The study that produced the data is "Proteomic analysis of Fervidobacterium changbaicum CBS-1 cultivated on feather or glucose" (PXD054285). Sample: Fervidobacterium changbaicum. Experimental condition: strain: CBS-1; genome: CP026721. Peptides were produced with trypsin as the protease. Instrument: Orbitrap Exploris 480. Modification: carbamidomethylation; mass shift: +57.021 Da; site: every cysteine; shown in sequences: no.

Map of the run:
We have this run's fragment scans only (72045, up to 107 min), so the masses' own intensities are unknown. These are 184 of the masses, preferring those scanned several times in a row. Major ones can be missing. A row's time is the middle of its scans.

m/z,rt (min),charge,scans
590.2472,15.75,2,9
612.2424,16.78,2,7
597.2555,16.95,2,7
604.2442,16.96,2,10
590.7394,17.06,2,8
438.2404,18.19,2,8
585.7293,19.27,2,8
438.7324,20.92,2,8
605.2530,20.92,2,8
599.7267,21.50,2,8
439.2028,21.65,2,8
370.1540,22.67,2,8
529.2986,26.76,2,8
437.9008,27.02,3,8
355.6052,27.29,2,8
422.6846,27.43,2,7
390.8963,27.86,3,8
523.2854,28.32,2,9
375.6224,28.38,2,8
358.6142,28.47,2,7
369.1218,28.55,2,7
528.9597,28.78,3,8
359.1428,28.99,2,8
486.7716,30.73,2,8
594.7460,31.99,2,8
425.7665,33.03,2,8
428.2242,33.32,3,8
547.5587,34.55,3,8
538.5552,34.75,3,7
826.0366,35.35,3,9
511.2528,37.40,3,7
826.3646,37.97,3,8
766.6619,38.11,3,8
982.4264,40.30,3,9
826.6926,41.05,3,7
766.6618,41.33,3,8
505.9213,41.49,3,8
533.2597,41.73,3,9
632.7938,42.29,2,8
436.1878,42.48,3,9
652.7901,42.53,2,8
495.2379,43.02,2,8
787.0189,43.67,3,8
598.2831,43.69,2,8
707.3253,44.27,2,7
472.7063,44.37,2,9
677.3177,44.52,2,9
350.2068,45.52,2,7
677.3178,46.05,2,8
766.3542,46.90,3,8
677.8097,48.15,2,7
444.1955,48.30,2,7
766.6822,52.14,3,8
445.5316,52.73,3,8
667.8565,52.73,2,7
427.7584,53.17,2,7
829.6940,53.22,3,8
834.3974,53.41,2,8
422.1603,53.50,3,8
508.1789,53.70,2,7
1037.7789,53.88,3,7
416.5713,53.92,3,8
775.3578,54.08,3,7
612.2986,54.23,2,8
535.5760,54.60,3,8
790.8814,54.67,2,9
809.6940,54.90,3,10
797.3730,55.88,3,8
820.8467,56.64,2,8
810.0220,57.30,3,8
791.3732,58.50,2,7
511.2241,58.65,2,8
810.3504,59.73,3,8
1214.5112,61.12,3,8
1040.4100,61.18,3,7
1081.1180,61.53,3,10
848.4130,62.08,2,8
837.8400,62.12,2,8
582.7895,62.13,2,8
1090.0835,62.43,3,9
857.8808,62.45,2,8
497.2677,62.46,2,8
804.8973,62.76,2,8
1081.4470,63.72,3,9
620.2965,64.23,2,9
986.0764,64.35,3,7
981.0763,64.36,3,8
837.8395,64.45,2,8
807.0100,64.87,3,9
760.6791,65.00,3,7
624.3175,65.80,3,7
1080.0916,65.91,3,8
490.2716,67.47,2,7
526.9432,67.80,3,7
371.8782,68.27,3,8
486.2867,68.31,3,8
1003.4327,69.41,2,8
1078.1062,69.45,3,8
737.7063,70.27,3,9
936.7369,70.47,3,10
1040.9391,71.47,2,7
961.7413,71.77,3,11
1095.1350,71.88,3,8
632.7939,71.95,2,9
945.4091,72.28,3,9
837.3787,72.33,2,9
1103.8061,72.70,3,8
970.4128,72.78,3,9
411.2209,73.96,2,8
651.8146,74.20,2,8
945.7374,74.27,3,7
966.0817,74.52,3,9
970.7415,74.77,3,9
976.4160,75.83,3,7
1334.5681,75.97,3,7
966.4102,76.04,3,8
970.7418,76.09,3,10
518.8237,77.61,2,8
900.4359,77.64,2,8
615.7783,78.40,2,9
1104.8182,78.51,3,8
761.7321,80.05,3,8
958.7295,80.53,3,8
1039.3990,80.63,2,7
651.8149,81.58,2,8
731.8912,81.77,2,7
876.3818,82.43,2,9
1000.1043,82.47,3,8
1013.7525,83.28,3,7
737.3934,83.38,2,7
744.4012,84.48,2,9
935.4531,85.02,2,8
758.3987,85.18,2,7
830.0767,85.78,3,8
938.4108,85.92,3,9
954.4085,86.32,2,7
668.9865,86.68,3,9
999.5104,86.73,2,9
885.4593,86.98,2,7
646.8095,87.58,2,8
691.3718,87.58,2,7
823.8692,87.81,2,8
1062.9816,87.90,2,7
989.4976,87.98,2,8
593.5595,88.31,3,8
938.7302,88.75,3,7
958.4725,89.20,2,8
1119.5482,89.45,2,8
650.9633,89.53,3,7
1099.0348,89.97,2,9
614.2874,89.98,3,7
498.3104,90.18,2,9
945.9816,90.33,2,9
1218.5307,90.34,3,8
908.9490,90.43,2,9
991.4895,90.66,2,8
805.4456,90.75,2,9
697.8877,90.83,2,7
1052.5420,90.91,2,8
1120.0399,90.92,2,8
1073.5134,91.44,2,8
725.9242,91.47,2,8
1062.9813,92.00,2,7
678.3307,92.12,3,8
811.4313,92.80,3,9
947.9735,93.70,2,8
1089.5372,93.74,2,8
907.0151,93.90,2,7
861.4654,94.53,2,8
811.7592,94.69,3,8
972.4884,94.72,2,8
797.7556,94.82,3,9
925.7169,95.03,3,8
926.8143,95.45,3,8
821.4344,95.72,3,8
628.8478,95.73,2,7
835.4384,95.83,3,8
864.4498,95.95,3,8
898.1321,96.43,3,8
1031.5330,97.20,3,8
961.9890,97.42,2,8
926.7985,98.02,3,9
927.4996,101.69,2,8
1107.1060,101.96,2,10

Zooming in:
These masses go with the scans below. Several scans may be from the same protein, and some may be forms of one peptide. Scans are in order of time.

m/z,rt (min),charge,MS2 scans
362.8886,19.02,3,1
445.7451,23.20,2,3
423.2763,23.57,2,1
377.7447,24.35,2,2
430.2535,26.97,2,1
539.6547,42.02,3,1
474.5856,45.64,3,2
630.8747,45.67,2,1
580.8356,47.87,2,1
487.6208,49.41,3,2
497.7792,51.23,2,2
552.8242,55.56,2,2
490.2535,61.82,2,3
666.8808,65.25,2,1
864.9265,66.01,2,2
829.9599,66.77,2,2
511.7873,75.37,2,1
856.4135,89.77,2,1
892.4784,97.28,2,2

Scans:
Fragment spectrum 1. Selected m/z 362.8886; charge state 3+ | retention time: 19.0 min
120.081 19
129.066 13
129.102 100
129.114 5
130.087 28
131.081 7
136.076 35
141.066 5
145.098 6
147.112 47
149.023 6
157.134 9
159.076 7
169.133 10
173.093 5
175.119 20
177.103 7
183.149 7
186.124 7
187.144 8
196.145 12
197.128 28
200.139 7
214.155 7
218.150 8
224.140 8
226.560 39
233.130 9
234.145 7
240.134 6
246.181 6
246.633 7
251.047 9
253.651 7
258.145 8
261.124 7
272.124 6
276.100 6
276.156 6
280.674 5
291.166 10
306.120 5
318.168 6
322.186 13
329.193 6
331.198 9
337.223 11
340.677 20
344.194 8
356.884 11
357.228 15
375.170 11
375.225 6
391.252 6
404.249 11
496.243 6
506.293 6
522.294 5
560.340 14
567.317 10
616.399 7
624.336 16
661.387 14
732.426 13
Peaks accounted for:
  147.11 y1 +K
  276.16 y2 +E
  375.23 y3 +V
  560.34 y5 +GK
  280.67 y5++
  661.39 y6 +T
  331.20 y6++
  732.43 y7 +A
  129.10 y1-H2O
  130.09 y1-NH3
  258.15 y2-H2O
  224.14 b2-H2O
  337.22 b3-H2O
  567.32 b6-NH3
  214.16 a2
  356.88 prec-H2O+++
Possible peptides:
1) QIIATGKVEK - 0.99

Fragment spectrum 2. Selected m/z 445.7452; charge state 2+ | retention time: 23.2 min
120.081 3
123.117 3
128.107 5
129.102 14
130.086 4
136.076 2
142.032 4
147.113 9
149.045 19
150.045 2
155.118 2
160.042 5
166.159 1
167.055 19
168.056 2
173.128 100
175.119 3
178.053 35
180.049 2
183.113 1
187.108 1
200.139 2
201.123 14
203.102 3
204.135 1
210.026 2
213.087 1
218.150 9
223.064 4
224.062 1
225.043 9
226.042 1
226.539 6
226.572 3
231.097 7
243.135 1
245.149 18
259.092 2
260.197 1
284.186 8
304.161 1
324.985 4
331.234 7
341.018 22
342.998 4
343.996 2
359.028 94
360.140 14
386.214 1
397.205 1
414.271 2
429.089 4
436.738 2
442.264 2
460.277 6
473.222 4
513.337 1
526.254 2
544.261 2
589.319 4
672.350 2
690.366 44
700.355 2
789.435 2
Peaks accounted for:
  147.11 y1 +K
  218.15 y2 +A
  331.23 y3 +L
  460.28 y4 +E
  589.32 y5 +E
  690.37 y6 +T
  789.44 y7 +V
  201.12 b2 +TV
  129.10 y1-H2O
  130.09 y1-NH3
  200.14 y2-H2O
  442.26 y4-H2O
  672.35 y6-H2O
  386.21 y7-H2O++
  183.11 b2-H2O
  173.13 a2
  436.74 prec-H2O++
  360.14 TEE internal
  473.22 TEEL internal
Possible peptides:
1) TVTEELAK - 0.99

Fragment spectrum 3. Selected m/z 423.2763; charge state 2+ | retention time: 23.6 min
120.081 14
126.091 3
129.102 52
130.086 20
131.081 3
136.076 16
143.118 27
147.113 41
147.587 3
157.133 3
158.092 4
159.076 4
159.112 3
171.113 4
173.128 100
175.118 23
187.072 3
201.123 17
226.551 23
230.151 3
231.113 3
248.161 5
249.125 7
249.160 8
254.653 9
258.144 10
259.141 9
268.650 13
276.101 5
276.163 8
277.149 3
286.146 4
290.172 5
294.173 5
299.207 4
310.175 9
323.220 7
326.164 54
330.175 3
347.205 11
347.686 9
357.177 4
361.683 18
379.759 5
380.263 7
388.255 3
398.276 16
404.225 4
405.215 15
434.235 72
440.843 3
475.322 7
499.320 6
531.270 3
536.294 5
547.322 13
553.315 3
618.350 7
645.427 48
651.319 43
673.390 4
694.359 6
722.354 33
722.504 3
Peaks accounted for:
  147.11 y1 +K
  248.16 y2 +T
  475.32 y4 +KV
  645.43 y6 +GL
  323.22 y6++
  379.76 y7++ +L
  201.12 b2 +SL
  258.14 b3 +G
  499.32 b5 +LK
  129.10 y1-H2O
  130.09 y1-NH3
  173.13 a2
  230.15 a3
  299.21 GLK internal
  398.28 GLKV internal
Possible peptides:
1) SLGLKVTK - 0.90
Apparently also in the isolation window: HRIEDALSATR (3+, m/z 423.56): y1 175.12, y3 347.21, y4 434.24, b4 536.29, y5 547.32, b5 651.32, b6 722.35

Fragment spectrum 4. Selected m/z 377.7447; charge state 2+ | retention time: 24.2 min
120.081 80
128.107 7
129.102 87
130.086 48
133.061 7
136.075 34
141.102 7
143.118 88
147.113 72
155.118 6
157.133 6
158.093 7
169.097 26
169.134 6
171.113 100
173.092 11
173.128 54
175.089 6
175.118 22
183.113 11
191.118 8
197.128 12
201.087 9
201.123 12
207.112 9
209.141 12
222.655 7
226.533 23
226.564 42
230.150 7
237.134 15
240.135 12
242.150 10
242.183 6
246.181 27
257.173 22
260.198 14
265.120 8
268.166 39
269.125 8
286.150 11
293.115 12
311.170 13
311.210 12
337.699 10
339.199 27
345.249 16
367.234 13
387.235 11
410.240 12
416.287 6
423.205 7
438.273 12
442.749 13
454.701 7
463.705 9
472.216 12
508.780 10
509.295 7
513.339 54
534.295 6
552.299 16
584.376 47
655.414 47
Peaks accounted for:
  147.11 y1 +K
  246.18 y2 +V
  345.25 y3 +V
  416.29 y4 +A
  513.34 y5 +P
  257.17 y5++
  584.38 y6 +A
  655.41 y7 +A
  171.11 b2 +VA
  242.15 b3 +A
  339.20 b4 +P
  410.24 b5 +A
  129.10 y1-H2O
  130.09 y1-NH3
  143.12 a2
  311.21 a4
  141.10 AP-CO internal
  169.10 AP internal
  240.14 AAP internal
  268.17 PAV internal
  311.17 AAPA internal
  367.23 PAVV internal
Possible peptides:
1) VAAPAVVK - 0.99

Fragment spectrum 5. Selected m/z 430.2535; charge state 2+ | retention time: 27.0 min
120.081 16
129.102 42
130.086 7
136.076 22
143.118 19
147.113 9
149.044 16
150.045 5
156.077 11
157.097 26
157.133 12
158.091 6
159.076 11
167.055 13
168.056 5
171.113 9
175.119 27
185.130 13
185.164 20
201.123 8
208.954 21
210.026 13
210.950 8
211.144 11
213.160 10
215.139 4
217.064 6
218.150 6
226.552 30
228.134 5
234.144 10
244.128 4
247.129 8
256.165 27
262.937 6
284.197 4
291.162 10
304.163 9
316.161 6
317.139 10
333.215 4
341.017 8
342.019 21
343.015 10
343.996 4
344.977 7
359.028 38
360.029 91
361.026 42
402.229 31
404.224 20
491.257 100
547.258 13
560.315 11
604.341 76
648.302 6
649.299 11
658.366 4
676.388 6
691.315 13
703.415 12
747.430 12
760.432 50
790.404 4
Peaks accounted for:
  175.12 y1 +R
  404.22 y4 +ATG
  491.26 y5 +S
  604.34 y6 +I
  703.42 y7 +V
  760.43 y8 +G
  157.10 b2 +VG
  256.17 b3 +V
  158.09 y1-NH3
  316.16 y3-NH3
  129.10 a2
Possible peptides:
1) VGVISATGR - 0.99

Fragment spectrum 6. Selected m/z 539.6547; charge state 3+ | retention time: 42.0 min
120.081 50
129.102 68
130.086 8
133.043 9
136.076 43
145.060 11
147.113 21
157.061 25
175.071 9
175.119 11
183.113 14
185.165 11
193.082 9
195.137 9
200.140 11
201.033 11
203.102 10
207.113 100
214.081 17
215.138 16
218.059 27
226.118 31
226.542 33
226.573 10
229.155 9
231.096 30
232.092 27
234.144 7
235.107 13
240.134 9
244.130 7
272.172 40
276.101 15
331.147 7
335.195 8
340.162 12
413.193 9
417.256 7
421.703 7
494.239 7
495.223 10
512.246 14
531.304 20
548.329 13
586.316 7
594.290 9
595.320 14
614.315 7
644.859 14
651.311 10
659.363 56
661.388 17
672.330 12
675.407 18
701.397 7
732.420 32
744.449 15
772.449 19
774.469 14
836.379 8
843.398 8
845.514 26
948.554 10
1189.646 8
Against scan 1, the neutral mass is about 530.30 Da heavier. The peaks in common include that scan's y1, y6 and y7.
Peaks accounted for:
  147.11 y1 +K
  661.39 y6
  732.42 y7 +A
  845.51 y8 +I
  417.26 b3 +RFI
  531.30 b4 +N
  659.36 b5 +Q
  772.45 b6 +I
  129.10 y1-H2O
  130.09 y1-NH3
  744.45 a6
  120.08 imm F
Possible peptides:
1) RFINQIIATGKVEK - 0.99

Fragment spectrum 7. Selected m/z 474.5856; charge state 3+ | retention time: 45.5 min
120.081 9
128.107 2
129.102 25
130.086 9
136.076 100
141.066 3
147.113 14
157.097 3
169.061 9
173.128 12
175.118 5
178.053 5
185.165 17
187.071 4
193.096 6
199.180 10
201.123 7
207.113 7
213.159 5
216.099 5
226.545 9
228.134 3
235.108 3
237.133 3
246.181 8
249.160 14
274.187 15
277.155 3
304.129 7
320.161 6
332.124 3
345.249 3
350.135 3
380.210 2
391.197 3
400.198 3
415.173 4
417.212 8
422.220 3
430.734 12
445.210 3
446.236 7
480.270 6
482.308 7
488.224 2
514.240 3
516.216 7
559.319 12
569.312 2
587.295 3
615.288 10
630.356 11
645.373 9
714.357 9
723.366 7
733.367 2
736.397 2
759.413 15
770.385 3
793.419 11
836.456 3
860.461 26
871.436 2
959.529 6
Peaks accounted for:
  147.11 y1 +K
  246.18 y2 +V
  345.25 y3 +V
  173.13 y3++
  482.31 y4 +H
  645.37 y5 +Y
  759.41 y6 +N
  380.21 y6++
  860.46 y7 +T
  430.73 y7++
  959.53 y8 +V
  480.27 y8++
  187.07 b2 +EG
  350.14 b3 +Y
  129.10 y1-H2O
  130.09 y1-NH3
  422.22 y7-NH3++
  169.06 b2-H2O
  332.12 b3-H2O
  445.21 b4-H2O
  185.17 IV-CO internal
  201.12 VT internal
  213.16 IV internal
  216.10 TN internal
  237.13 HV internal
  249.16 YI-CO internal
  277.16 YI internal
  400.20 YHV internal
  415.17 NYH internal
  514.24 NYHV internal
  516.22 TNYH internal
  136.08 imm Y
Possible peptides:
1) EGYIVTNYHVVK - 0.99

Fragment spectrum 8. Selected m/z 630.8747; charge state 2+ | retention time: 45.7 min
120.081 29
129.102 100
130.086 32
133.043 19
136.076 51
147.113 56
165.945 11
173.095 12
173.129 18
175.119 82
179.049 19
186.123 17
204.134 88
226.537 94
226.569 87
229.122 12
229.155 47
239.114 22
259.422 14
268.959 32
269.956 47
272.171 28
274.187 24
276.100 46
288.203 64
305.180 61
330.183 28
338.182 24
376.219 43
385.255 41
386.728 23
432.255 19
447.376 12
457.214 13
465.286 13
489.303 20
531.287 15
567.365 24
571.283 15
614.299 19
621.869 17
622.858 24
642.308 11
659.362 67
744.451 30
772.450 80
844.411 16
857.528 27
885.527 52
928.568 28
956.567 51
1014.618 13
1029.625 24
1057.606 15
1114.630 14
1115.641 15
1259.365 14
Against scan 6, this peptide measures about 356.21 Da lighter. The peaks in common include scan 6's b5, b6 and y1. Shifted by that mass: scan 6's y6 to 305.18 (y3 here), y7 to 376.22 (y4 here), y8 to 489.30 (y5 here).
Peaks accounted for:
  147.11 y1 +K
  204.13 y2 +G
  305.18 y3 +T
  376.22 y4 +A
  489.30 y5 +I
  659.36 b5
  330.18 b5++
  772.45 b6 +I
  386.73 b6++
  885.53 b7 +I
  956.57 b8 +A
  1057.61 b9 +T
  1114.63 b10 +G
  129.10 y1-H2O
  130.09 y1-NH3
  186.12 y2-H2O
  744.45 a6
  928.57 a8
  1029.63 a9
  621.87 prec-H2O++
  120.08 imm F
  1115.64 b10 isotope
Possible peptides:
1) RFINQIIATGK - 0.99

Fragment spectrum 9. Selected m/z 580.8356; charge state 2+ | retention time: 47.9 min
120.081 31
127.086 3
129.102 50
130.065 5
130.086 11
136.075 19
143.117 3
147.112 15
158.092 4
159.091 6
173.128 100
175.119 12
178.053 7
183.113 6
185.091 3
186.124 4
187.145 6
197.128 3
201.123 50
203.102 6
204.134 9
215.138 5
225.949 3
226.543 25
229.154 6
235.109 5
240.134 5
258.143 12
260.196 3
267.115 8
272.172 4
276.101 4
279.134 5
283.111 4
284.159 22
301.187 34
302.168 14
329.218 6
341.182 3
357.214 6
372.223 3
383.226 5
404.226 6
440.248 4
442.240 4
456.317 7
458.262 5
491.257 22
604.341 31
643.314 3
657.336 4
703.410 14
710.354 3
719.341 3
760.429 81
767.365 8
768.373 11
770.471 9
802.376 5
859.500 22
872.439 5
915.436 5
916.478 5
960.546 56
Compared with scan 5, the neutral mass is about 301.16 Da heavier. Recurring here: scan 5's y1, y4, y5, y6, y7 and y8. Shifted by that mass: scan 5's b2 to 458.26 (b5 here).
Peaks accounted for:
  175.12 y1 +R
  404.23 y4 +ATG
  491.26 y5 +S
  604.34 y6 +I
  703.41 y7 +V
  760.43 y8 +G
  859.50 y9 +V
  960.55 y10 +T
  201.12 b2 +TV
  302.17 b3 +T
  458.26 b5 +VG
  158.09 y1-NH3
  183.11 b2-H2O
  284.16 b3-H2O
  383.23 b4-H2O
  440.25 b5-H2O
  173.13 a2
  240.13 TVG-H2O internal
  258.14 TVG internal
  357.21 VTVG internal
Possible peptides:
1) TVTVGVISATGR - 0.99

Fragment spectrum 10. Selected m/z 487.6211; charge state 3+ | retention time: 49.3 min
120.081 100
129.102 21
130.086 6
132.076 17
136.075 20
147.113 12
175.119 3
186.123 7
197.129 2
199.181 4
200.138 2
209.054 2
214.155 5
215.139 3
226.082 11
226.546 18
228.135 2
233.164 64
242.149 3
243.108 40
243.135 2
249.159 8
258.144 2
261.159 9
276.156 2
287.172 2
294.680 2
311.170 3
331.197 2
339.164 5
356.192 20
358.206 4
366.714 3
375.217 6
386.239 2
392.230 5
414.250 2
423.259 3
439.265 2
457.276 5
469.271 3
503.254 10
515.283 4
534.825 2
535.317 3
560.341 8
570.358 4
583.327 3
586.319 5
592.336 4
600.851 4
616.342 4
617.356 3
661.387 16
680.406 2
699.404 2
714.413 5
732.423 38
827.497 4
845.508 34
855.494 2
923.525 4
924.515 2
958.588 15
Compared with scan 6, the neutral mass is about 156.10 Da lighter. The peaks in common include that scan's y1, y6, y7 and y8. Moved by the same mass: scan 6's b3 to 261.16 (b2 here), b5 to 503.25 (b4 here), b6 to 616.34 (b5 here).
Peaks accounted for:
  147.11 y1 +K
  276.16 y2 +E
  375.22 y3 +V
  560.34 y5 +GK
  661.39 y6 +T
  331.20 y6++
  732.42 y7 +A
  366.71 y7++
  845.51 y8 +I
  423.26 y8++
  958.59 y9 +I
  600.85 y11++ +NQ
  261.16 b2 +FI
  503.25 b4 +NQ
  616.34 b5 +I
  129.10 y1-H2O
  130.09 y1-NH3
  258.14 y2-H2O
  714.41 y7-H2O
  358.21 y7-NH3++
  827.50 y8-H2O
  414.25 y8-H2O++
  534.83 y10-H2O++
  535.32 y10-NH3++
  592.34 y11-NH3++
  233.16 a2
  186.12 GK internal
  200.14 IN-CO internal
  214.16 QI-CO internal
  228.14 IN internal
  242.15 QI internal
  243.11 NQ internal
  287.17 TGK internal
  356.19 INQ internal
  386.24 TGKV internal
  120.08 imm F
Possible peptides:
1) FINQIIATGKVEK - 0.99

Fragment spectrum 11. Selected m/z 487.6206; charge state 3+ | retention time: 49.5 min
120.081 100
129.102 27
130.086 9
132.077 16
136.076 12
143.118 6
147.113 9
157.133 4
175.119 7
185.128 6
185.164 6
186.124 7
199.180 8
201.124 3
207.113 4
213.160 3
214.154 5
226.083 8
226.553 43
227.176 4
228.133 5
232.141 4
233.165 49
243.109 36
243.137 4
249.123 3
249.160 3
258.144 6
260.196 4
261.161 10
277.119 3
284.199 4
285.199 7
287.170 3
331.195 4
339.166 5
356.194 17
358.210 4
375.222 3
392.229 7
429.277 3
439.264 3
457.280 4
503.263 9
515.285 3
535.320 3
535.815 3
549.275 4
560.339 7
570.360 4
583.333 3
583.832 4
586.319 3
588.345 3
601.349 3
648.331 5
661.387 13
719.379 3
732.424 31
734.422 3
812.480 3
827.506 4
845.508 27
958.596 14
The same precursor as scan 10 and at about the same time. Recurring here: that scan's y1, y3, y5, y6, y6++, y7, y8 and y9.
Peaks accounted for:
  147.11 y1 +K
  375.22 y3 +VE
  560.34 y5 +GK
  661.39 y6 +T
  331.20 y6++
  732.42 y7 +A
  845.51 y8 +I
  958.60 y9 +I
  261.16 b2 +FI
  503.26 b4 +NQ
  129.10 y1-H2O
  130.09 y1-NH3
  258.14 y2-H2O
  358.21 y7-NH3++
  827.51 y8-H2O
  535.32 y10-NH3++
  233.17 a2
  157.13 IA-CO internal
  185.13 IA internal
  186.12 GK internal
  199.18 II-CO internal
  227.18 II internal
  228.13 IN internal
  243.11 NQ internal
  287.17 TGK internal
  356.19 INQ internal
  120.08 imm F
Possible peptides:
1) FINQIIATGKVEK - 0.99

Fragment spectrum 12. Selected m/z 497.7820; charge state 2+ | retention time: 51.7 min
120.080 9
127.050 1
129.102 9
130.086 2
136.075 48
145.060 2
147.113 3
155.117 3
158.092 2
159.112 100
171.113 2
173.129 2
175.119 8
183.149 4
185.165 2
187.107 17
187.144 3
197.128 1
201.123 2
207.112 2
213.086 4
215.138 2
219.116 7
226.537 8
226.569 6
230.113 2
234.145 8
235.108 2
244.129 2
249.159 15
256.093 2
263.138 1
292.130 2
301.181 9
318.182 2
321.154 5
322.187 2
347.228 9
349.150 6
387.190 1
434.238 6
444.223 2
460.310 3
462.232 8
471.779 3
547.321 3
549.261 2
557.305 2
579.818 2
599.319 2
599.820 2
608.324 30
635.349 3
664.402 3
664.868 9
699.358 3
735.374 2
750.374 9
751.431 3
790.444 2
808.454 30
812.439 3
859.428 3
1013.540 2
Peaks accounted for:
  147.11 y1 +K
  234.15 y2 +S
  347.23 y3 +I
  460.31 y4 +I
  664.40 y6 +GF
  751.43 y7 +S
  808.45 y8 +G
  187.11 b2 +SV
  244.13 b3 +G
  129.10 y1-H2O
  130.09 y1-NH3
  790.44 y8-H2O
  159.11 a2
  127.05 GS-H2O internal
  145.06 GS internal
  173.13 IS-CO internal
  201.12 IS internal
  292.13 SGF internal
  318.18 GFI internal
  349.15 GSGF internal
  120.08 imm F
Possible peptides:
1) SVGSGFIISK - 0.99

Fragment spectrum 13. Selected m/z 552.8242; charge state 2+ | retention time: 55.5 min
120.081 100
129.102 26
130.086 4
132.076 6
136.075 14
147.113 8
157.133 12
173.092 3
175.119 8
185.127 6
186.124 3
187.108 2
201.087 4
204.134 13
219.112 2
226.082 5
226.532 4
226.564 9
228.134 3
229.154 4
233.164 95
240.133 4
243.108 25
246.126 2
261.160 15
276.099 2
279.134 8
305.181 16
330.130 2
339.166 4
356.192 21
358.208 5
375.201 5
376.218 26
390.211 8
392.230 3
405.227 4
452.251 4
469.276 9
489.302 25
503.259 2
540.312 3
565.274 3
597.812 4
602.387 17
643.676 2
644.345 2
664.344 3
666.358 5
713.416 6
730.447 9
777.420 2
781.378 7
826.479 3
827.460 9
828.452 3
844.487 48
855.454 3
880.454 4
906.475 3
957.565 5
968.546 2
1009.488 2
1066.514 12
Compared with scan 8, this peptide measures about 156.10 Da lighter. Recurring here: scan 8's y1, y2, y3, y4 and y5. Moved by the same mass: that scan's b5 to 503.26 (b4 here).
Peaks accounted for:
  147.11 y1 +K
  204.13 y2 +G
  305.18 y3 +T
  376.22 y4 +A
  489.30 y5 +I
  602.39 y6 +I
  730.45 y7 +Q
  844.49 y8 +N
  957.57 y9 +I
  261.16 b2 +FI
  375.20 b3 +N
  503.26 b4 +Q
  129.10 y1-H2O
  130.09 y1-NH3
  186.12 y2-H2O
  187.11 y2-NH3
  358.21 y4-H2O
  713.42 y7-NH3
  826.48 y8-H2O
  827.46 y8-NH3
  233.16 a2
  173.09 AT internal
  228.13 IN internal
  243.11 NQ internal
  356.19 INQ internal
  469.28 INQI internal
  120.08 imm F
Possible peptides:
1) FINQIIATGK - 0.99
Apparently also in the isolation window: LAFEKGEVDIYSQR (3+, m/z 552.29): y1 175.12, b2 185.13, y3 390.21, y5 666.36, y6 781.38, y7 880.45, y8 1009.49, y9 1066.51

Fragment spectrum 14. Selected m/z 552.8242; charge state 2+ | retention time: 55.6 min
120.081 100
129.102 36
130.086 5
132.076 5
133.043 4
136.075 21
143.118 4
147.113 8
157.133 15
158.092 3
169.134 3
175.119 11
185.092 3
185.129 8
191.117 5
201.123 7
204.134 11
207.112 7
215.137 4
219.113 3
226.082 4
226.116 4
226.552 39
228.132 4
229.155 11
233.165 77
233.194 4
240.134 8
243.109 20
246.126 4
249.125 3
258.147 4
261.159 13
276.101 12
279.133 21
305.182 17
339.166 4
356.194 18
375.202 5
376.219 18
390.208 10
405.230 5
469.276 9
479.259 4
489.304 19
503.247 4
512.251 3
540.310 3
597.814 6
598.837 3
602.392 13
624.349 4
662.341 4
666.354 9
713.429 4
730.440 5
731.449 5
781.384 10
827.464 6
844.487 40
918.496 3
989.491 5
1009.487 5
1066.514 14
The same precursor as scan 13 and at about the same time. Recurring here: scan 13's y1, y2, y3, y4, y5, y6, y7 and y8.
Peaks accounted for:
  147.11 y1 +K
  204.13 y2 +G
  305.18 y3 +T
  376.22 y4 +A
  489.30 y5 +I
  602.39 y6 +I
  730.44 y7 +Q
  844.49 y8 +N
  261.16 b2 +FI
  375.20 b3 +N
  129.10 y1-H2O
  130.09 y1-NH3
  827.46 y8-NH3
  233.17 a2
  243.11 NQ internal
  356.19 INQ internal
  469.28 INQI internal
  120.08 imm F
Possible peptides:
1) FINQIIATGK - 0.99
Apparently also in the isolation window: LAFEKGEVDIYSQR (3+, m/z 552.29): y1 175.12, b2 185.13, y3 390.21, y5 666.35, y6 781.38, b9 989.49, y9 1066.51

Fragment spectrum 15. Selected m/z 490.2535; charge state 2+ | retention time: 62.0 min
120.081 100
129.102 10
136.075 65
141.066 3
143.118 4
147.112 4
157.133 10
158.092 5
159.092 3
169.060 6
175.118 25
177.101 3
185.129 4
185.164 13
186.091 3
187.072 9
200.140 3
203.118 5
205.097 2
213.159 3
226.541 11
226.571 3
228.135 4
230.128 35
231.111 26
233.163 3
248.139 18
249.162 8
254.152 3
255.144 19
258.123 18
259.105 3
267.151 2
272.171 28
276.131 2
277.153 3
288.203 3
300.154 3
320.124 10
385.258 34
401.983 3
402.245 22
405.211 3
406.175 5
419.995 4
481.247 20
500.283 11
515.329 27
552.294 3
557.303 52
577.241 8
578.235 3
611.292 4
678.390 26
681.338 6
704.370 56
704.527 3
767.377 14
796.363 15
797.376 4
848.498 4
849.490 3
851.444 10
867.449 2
Peaks accounted for:
  175.12 y1 +R
  272.17 y2 +P
  385.26 y3 +I
  500.28 y4 +D
  557.30 y5 +G
  704.37 y6 +F
  851.44 y7 +F
  276.13 b2 +QF
  158.09 y1-NH3
  255.14 y2-NH3
  258.12 b2-H2O
  259.11 b2-NH3
  406.18 b3-NH3
  577.24 b5-H2O
  248.14 a2
  481.25 prec-H2O++
  177.10 FG-CO internal
  205.10 FG internal
  320.12 FGD internal
  120.08 imm F
Possible peptides:
1) QFFGDIPR - 0.99

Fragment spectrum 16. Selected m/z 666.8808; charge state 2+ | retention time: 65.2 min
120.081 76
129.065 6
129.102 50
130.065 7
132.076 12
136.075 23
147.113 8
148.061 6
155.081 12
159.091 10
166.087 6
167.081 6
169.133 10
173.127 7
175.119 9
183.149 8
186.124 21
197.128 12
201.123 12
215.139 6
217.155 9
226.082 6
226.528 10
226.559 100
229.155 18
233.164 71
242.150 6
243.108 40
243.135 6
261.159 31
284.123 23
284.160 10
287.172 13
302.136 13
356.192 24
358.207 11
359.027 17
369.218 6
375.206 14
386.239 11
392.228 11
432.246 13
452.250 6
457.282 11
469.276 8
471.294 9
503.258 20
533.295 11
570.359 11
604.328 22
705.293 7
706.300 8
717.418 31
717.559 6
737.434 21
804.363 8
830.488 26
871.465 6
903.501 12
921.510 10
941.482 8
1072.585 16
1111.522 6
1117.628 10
Compared with scan 11, this peptide measures about 128.09 Da lighter. The peaks in common include scan 11's b2 and b4. Moved by the same mass: scan 11's y5 to 432.25 (y4 here), y6 to 533.30 (y5 here), y7 to 604.33 (y6 here), y8 to 717.42 (y7 here), y9 to 830.49 (y8 here).
Peaks accounted for:
  148.06 y1 +E
  432.25 y4 +GKV
  533.30 y5 +T
  604.33 y6 +A
  717.42 y7 +I
  830.49 y8 +I
  1072.59 y10 +NQ
  261.16 b2 +FI
  375.21 b3 +N
  503.26 b4 +Q
  233.16 a2
  287.17 TGK internal
  356.19 INQ internal
  358.21 ATGK internal
  386.24 TGKV internal
  469.28 INQI internal
  120.08 imm F
Possible peptides:
1) FINQIIATGKVE - 0.99

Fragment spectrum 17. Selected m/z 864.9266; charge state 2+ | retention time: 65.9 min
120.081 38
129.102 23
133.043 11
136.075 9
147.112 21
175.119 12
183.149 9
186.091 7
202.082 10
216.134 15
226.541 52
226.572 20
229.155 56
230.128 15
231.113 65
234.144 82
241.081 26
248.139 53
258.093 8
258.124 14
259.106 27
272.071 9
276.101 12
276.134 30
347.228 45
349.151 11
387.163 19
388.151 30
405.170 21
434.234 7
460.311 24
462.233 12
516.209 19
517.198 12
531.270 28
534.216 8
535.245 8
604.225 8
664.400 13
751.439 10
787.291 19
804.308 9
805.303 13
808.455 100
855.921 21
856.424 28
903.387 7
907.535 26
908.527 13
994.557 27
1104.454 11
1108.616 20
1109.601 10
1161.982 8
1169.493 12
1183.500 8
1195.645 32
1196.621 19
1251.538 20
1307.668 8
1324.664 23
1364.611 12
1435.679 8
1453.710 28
Compared with scan 12, the neutral mass is about 734.29 Da heavier. Recurring here: that scan's y1, y2, y3, y4, y6, y7 and y8.
Peaks accounted for:
  147.11 y1 +K
  234.14 y2 +S
  347.23 y3 +I
  460.31 y4 +I
  664.40 y6 +GF
  751.44 y7 +S
  808.46 y8 +G
  907.54 y9 +V
  994.56 y10 +S
  1108.62 y11 +N
  1195.65 y12 +S
  1324.66 y13 +E
  1453.71 y14 +E
  276.13 b2 +QF
  405.17 b3 +E
  534.22 b4 +E
  129.10 y1-H2O
  216.13 y2-H2O
  1307.67 y13-NH3
  1435.68 y14-H2O
  258.12 b2-H2O
  259.11 b2-NH3
  387.16 b3-H2O
  388.15 b3-NH3
  516.21 b4-H2O
  517.20 b4-NH3
  604.23 b5-NH3
  804.31 b7-H2O
  805.30 b7-NH3
  903.39 b8-H2O
  1104.45 b11-H2O
  1251.54 b12-H2O
  1364.61 b13-H2O
  248.14 a2
  855.92 prec-H2O++
  856.42 prec-NH3++
  202.08 SN internal
  349.15 GSGF internal
  120.08 imm F
Possible peptides:
1) QFEESNSVGSGFIISK - 0.99

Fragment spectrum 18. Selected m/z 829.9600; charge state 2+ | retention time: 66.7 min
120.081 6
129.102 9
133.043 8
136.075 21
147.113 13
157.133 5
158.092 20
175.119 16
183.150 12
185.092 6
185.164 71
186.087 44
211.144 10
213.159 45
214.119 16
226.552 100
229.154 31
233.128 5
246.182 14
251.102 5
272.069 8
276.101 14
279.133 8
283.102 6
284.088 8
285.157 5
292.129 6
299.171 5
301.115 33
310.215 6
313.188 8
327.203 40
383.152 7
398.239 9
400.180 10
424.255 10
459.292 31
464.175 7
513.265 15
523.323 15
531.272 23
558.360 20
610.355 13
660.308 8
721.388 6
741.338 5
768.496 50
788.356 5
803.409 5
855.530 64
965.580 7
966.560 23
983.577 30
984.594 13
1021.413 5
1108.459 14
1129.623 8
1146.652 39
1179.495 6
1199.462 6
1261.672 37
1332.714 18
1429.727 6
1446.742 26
Peaks accounted for:
  147.11 y1 +K
  246.18 y2 +V
  459.29 y4 +NV
  558.36 y5 +V
  768.50 y7 +PI
  855.53 y8 +S
  1146.65 y10 +YQ
  1261.67 y11 +D
  1332.71 y12 +A
  213.16 b2 +IV
  327.20 b3 +N
  398.24 b4 +A
  513.27 b5 +D
  129.10 y1-H2O
  229.15 y2-NH3
  965.58 y9-H2O
  966.56 y9-NH3
  1129.62 y10-NH3
  1429.73 y13-NH3
  185.16 a2
  158.09 NA-CO internal
  183.15 PI-CO internal
  185.09 SP internal
  186.09 NA internal
  211.14 PI internal
  214.12 VN internal
  285.16 VNA internal
  292.13 YQ internal
  301.12 NAD internal
  313.19 VNV internal
  400.18 VNAD internal
  424.26 PIVN internal
  464.18 NADY internal
  523.32 PIVNV internal
  136.08 imm Y
Possible peptides:
1) IVNADYQSPIVNVVK - 0.99

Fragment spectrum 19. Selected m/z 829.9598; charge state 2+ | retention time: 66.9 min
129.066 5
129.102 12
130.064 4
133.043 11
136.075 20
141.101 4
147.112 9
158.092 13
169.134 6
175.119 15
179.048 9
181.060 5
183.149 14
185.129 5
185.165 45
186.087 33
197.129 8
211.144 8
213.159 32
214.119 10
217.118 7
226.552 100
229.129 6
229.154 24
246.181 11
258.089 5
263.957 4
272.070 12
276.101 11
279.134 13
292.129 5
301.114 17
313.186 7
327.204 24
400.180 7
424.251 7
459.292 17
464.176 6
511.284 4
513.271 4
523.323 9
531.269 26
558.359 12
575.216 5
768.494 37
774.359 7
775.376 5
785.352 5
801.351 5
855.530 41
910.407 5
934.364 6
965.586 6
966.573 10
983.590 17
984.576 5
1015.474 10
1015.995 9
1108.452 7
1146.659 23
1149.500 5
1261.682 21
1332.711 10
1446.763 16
The same precursor as scan 18 and at about the same time. Shared peaks include that scan's y2, y4, y5, y7, y8, y10, y11 and y12.
Peaks accounted for:
  147.11 y1 +K
  246.18 y2 +V
  459.29 y4 +NV
  558.36 y5 +V
  768.49 y7 +PI
  855.53 y8 +S
  983.59 y9 +Q
  1146.66 y10 +Y
  1261.68 y11 +D
  1332.71 y12 +A
  1446.76 y13 +N
  213.16 b2 +IV
  327.20 b3 +N
  513.27 b5 +AD
  129.10 y1-H2O
  229.15 y2-NH3
  965.59 y9-H2O
  966.57 y9-NH3
  185.17 a2
  158.09 NA-CO internal
  183.15 PI-CO internal
  186.09 NA internal
  211.14 PI internal
  214.12 VN internal
  292.13 YQ internal
  301.11 NAD internal
  313.19 VNV internal
  400.18 VNAD internal
  464.18 NADY internal
  523.32 PIVNV internal
  136.08 imm Y
Possible peptides:
1) IVNADYQSPIVNVVK - 0.99

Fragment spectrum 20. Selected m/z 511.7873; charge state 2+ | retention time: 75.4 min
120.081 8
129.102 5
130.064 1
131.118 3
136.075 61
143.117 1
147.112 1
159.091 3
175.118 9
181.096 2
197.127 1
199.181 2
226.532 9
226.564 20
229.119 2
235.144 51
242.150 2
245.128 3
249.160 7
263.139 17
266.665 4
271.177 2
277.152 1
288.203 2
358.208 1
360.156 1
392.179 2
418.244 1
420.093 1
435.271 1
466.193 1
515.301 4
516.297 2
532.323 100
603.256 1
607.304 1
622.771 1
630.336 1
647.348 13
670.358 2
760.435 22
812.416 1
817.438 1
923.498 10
Peaks accounted for:
  175.12 y1 +R
  288.20 y2 +I
  435.27 y3 +F
  532.32 y4 +P
  266.67 y4++
  647.35 y5 +D
  760.44 y6 +I
  923.50 y7 +Y
  263.14 b2 +VY
  271.18 y2-NH3
  418.24 y3-NH3
  515.30 y4-NH3
  245.13 b2-H2O
  358.21 b3-H2O
  235.14 a2
  229.12 ID internal
  360.16 DPF internal
  392.18 YID internal
  120.08 imm F
  136.08 imm Y
Possible peptides:
1) VYIDPFIR - 0.99

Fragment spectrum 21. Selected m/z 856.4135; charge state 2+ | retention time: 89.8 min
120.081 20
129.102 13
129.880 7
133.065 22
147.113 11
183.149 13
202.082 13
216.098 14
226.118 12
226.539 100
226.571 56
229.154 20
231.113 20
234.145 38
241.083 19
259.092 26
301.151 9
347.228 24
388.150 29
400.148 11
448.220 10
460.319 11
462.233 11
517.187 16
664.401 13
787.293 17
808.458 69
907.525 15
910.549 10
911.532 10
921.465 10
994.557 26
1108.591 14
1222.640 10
Relative to scan 17, the neutral mass is about 17.03 Da lighter. The peaks in common include scan 17's y2, y3, y4, y6, y8, y9, y10 and y11. Shifted by that mass: that scan's b3 to 388.15, b4 to 517.19.
Peaks accounted for:
  147.11 y1 +K
  234.15 y2 +S
  347.23 y3 +I
  460.32 y4 +I
  664.40 y6 +GF
  808.46 y8 +GS
  907.53 y9 +V
  994.56 y10 +S
  1108.59 y11 +N
  388.15 b3 +[Gln->pyro-Glu]-QFE
  517.19 b4 +E
  129.10 y1-H2O
  787.29 b7-H2O
  231.11 a2
  202.08 SN internal
  241.08 EE-H2O internal
  259.09 EE internal
  301.15 NSV internal
  120.08 imm F
Possible peptides:
1) [Gln->pyro-Glu]-QFEESNSVGSGFIISK - 0.99

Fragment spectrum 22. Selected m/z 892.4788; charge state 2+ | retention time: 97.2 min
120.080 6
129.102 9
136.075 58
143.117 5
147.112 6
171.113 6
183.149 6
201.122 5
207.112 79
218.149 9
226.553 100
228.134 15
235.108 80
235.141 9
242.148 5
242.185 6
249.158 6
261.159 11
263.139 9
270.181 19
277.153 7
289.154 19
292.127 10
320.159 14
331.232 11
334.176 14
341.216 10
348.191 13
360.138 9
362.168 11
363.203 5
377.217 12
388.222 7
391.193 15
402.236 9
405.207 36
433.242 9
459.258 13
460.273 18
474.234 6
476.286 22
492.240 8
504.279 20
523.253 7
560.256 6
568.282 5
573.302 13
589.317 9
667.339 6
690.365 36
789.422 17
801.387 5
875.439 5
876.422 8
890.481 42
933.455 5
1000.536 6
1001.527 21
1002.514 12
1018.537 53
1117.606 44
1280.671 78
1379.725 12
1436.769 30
Against scan 2, this peptide measures about 893.47 Da heavier. The peaks in common include that scan's y1, y2, y3, y4, y5, y6 and y7.
Peaks accounted for:
  147.11 y1 +K
  218.15 y2 +A
  331.23 y3 +L
  460.27 y4 +E
  589.32 y5 +E
  690.37 y6 +T
  789.42 y7 +V
  890.48 y8 +T
  1018.54 y9 +Q
  1117.61 y10 +V
  1280.67 y11 +Y
  1379.73 y12 +V
  1436.77 y13 +G
  235.11 b2 +AY
  348.19 b3 +L
  405.21 b4 +G
  504.28 b5 +V
  667.34 b6 +Y
  129.10 y1-H2O
  201.12 y2-NH3
  1000.54 y9-H2O
  1001.53 y9-NH3
  207.11 a2
  377.22 a4
  476.29 a5
  143.12 LG-CO internal
  171.11 LG internal
  228.13 VQ internal
  249.16 YL-CO internal
  263.14 VY internal
  270.18 LGV internal
  277.15 YL internal
  320.16 GVY internal
  334.18 YLG internal
  360.14 TEE internal
  391.19 YVQ internal
  433.24 YLGV internal
  492.24 YVQT internal
  136.08 imm Y
Possible peptides:
1) AYLGVYVQTVTEELAK - 0.99

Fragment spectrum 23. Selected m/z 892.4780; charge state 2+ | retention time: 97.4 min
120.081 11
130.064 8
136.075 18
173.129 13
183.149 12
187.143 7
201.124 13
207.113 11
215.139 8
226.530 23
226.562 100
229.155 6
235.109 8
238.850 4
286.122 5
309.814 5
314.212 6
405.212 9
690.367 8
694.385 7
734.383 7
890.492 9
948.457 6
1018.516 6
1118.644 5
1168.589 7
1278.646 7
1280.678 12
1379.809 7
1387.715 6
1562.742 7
The same precursor as scan 22 and at about the same time. The peaks in common include that scan's b2, b4, y6, y8 and y11.
Peaks accounted for:
  690.37 y6
  890.49 y8 +TV
  1280.68 y11 +YVQ
  235.11 b2 +AY
  405.21 b4 +LG
  201.12 y2-NH3
  314.21 y3-NH3
  207.11 a2
  136.08 imm Y
Possible peptides:
1) AYLGVYVQTVTEELAK - 0.90

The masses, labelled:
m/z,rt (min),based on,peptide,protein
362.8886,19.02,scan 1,QIIATGKVEK,PDZ domain-containing protein (A0ABX5QR70)
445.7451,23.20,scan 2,TVTEELAK,PDZ domain-containing protein (A0ABX5QR70)
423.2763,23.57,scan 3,SLGLKVTK,PDZ domain-containing protein (A0ABX5QR70)
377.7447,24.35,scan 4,VAAPAVVK,PDZ domain-containing protein (A0ABX5QR70)
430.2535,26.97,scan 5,VGVISATGR,PDZ domain-containing protein (A0ABX5QR70)
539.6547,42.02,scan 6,RFINQIIATGKVEK,PDZ domain-containing protein (A0ABX5QR70)
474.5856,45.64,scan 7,EGYIVTNYHVVK,PDZ domain-containing protein (A0ABX5QR70)
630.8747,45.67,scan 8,RFINQIIATGK,PDZ domain-containing protein (A0ABX5QR70)
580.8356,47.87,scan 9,TVTVGVISATGR,PDZ domain-containing protein (A0ABX5QR70)
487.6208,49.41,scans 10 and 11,FINQIIATGKVEK,PDZ domain-containing protein (A0ABX5QR70)
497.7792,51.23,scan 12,SVGSGFIISK,PDZ domain-containing protein (A0ABX5QR70)
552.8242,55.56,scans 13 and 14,FINQIIATGK,PDZ domain-containing protein (A0ABX5QR70)
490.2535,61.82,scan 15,QFFGDIPR,PDZ domain-containing protein (A0ABX5QR70)
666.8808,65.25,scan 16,FINQIIATGKVE,PDZ domain-containing protein (A0ABX5QR70)
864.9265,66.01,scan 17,QFEESNSVGSGFIISK,PDZ domain-containing protein (A0ABX5QR70)
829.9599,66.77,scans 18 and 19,IVNADYQSPIVNVVK,PDZ domain-containing protein (A0ABX5QR70)
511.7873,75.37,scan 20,VYIDPFIR,PDZ domain-containing protein (A0ABX5QR70)
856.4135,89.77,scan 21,[Gln->pyro-Glu]-QFEESNSVGSGFIISK,PDZ domain-containing protein (A0ABX5QR70)
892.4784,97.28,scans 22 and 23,AYLGVYVQTVTEELAK,PDZ domain-containing protein (A0ABX5QR70)

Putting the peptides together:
- Scans 1, 2, 3, 4, 5, 6, 7, 8, 9, 10, 11, 12, 13, 14, 15, 16, 17, 18, 19, 20, 21, 22 and 23: 18 peptides of PDZ domain-containing protein (CBS1_03955, A0ABX5QR70). These scans cover residues 25-47, 56-63, 68-103, 171-182 and 246-283 of its 458 residues.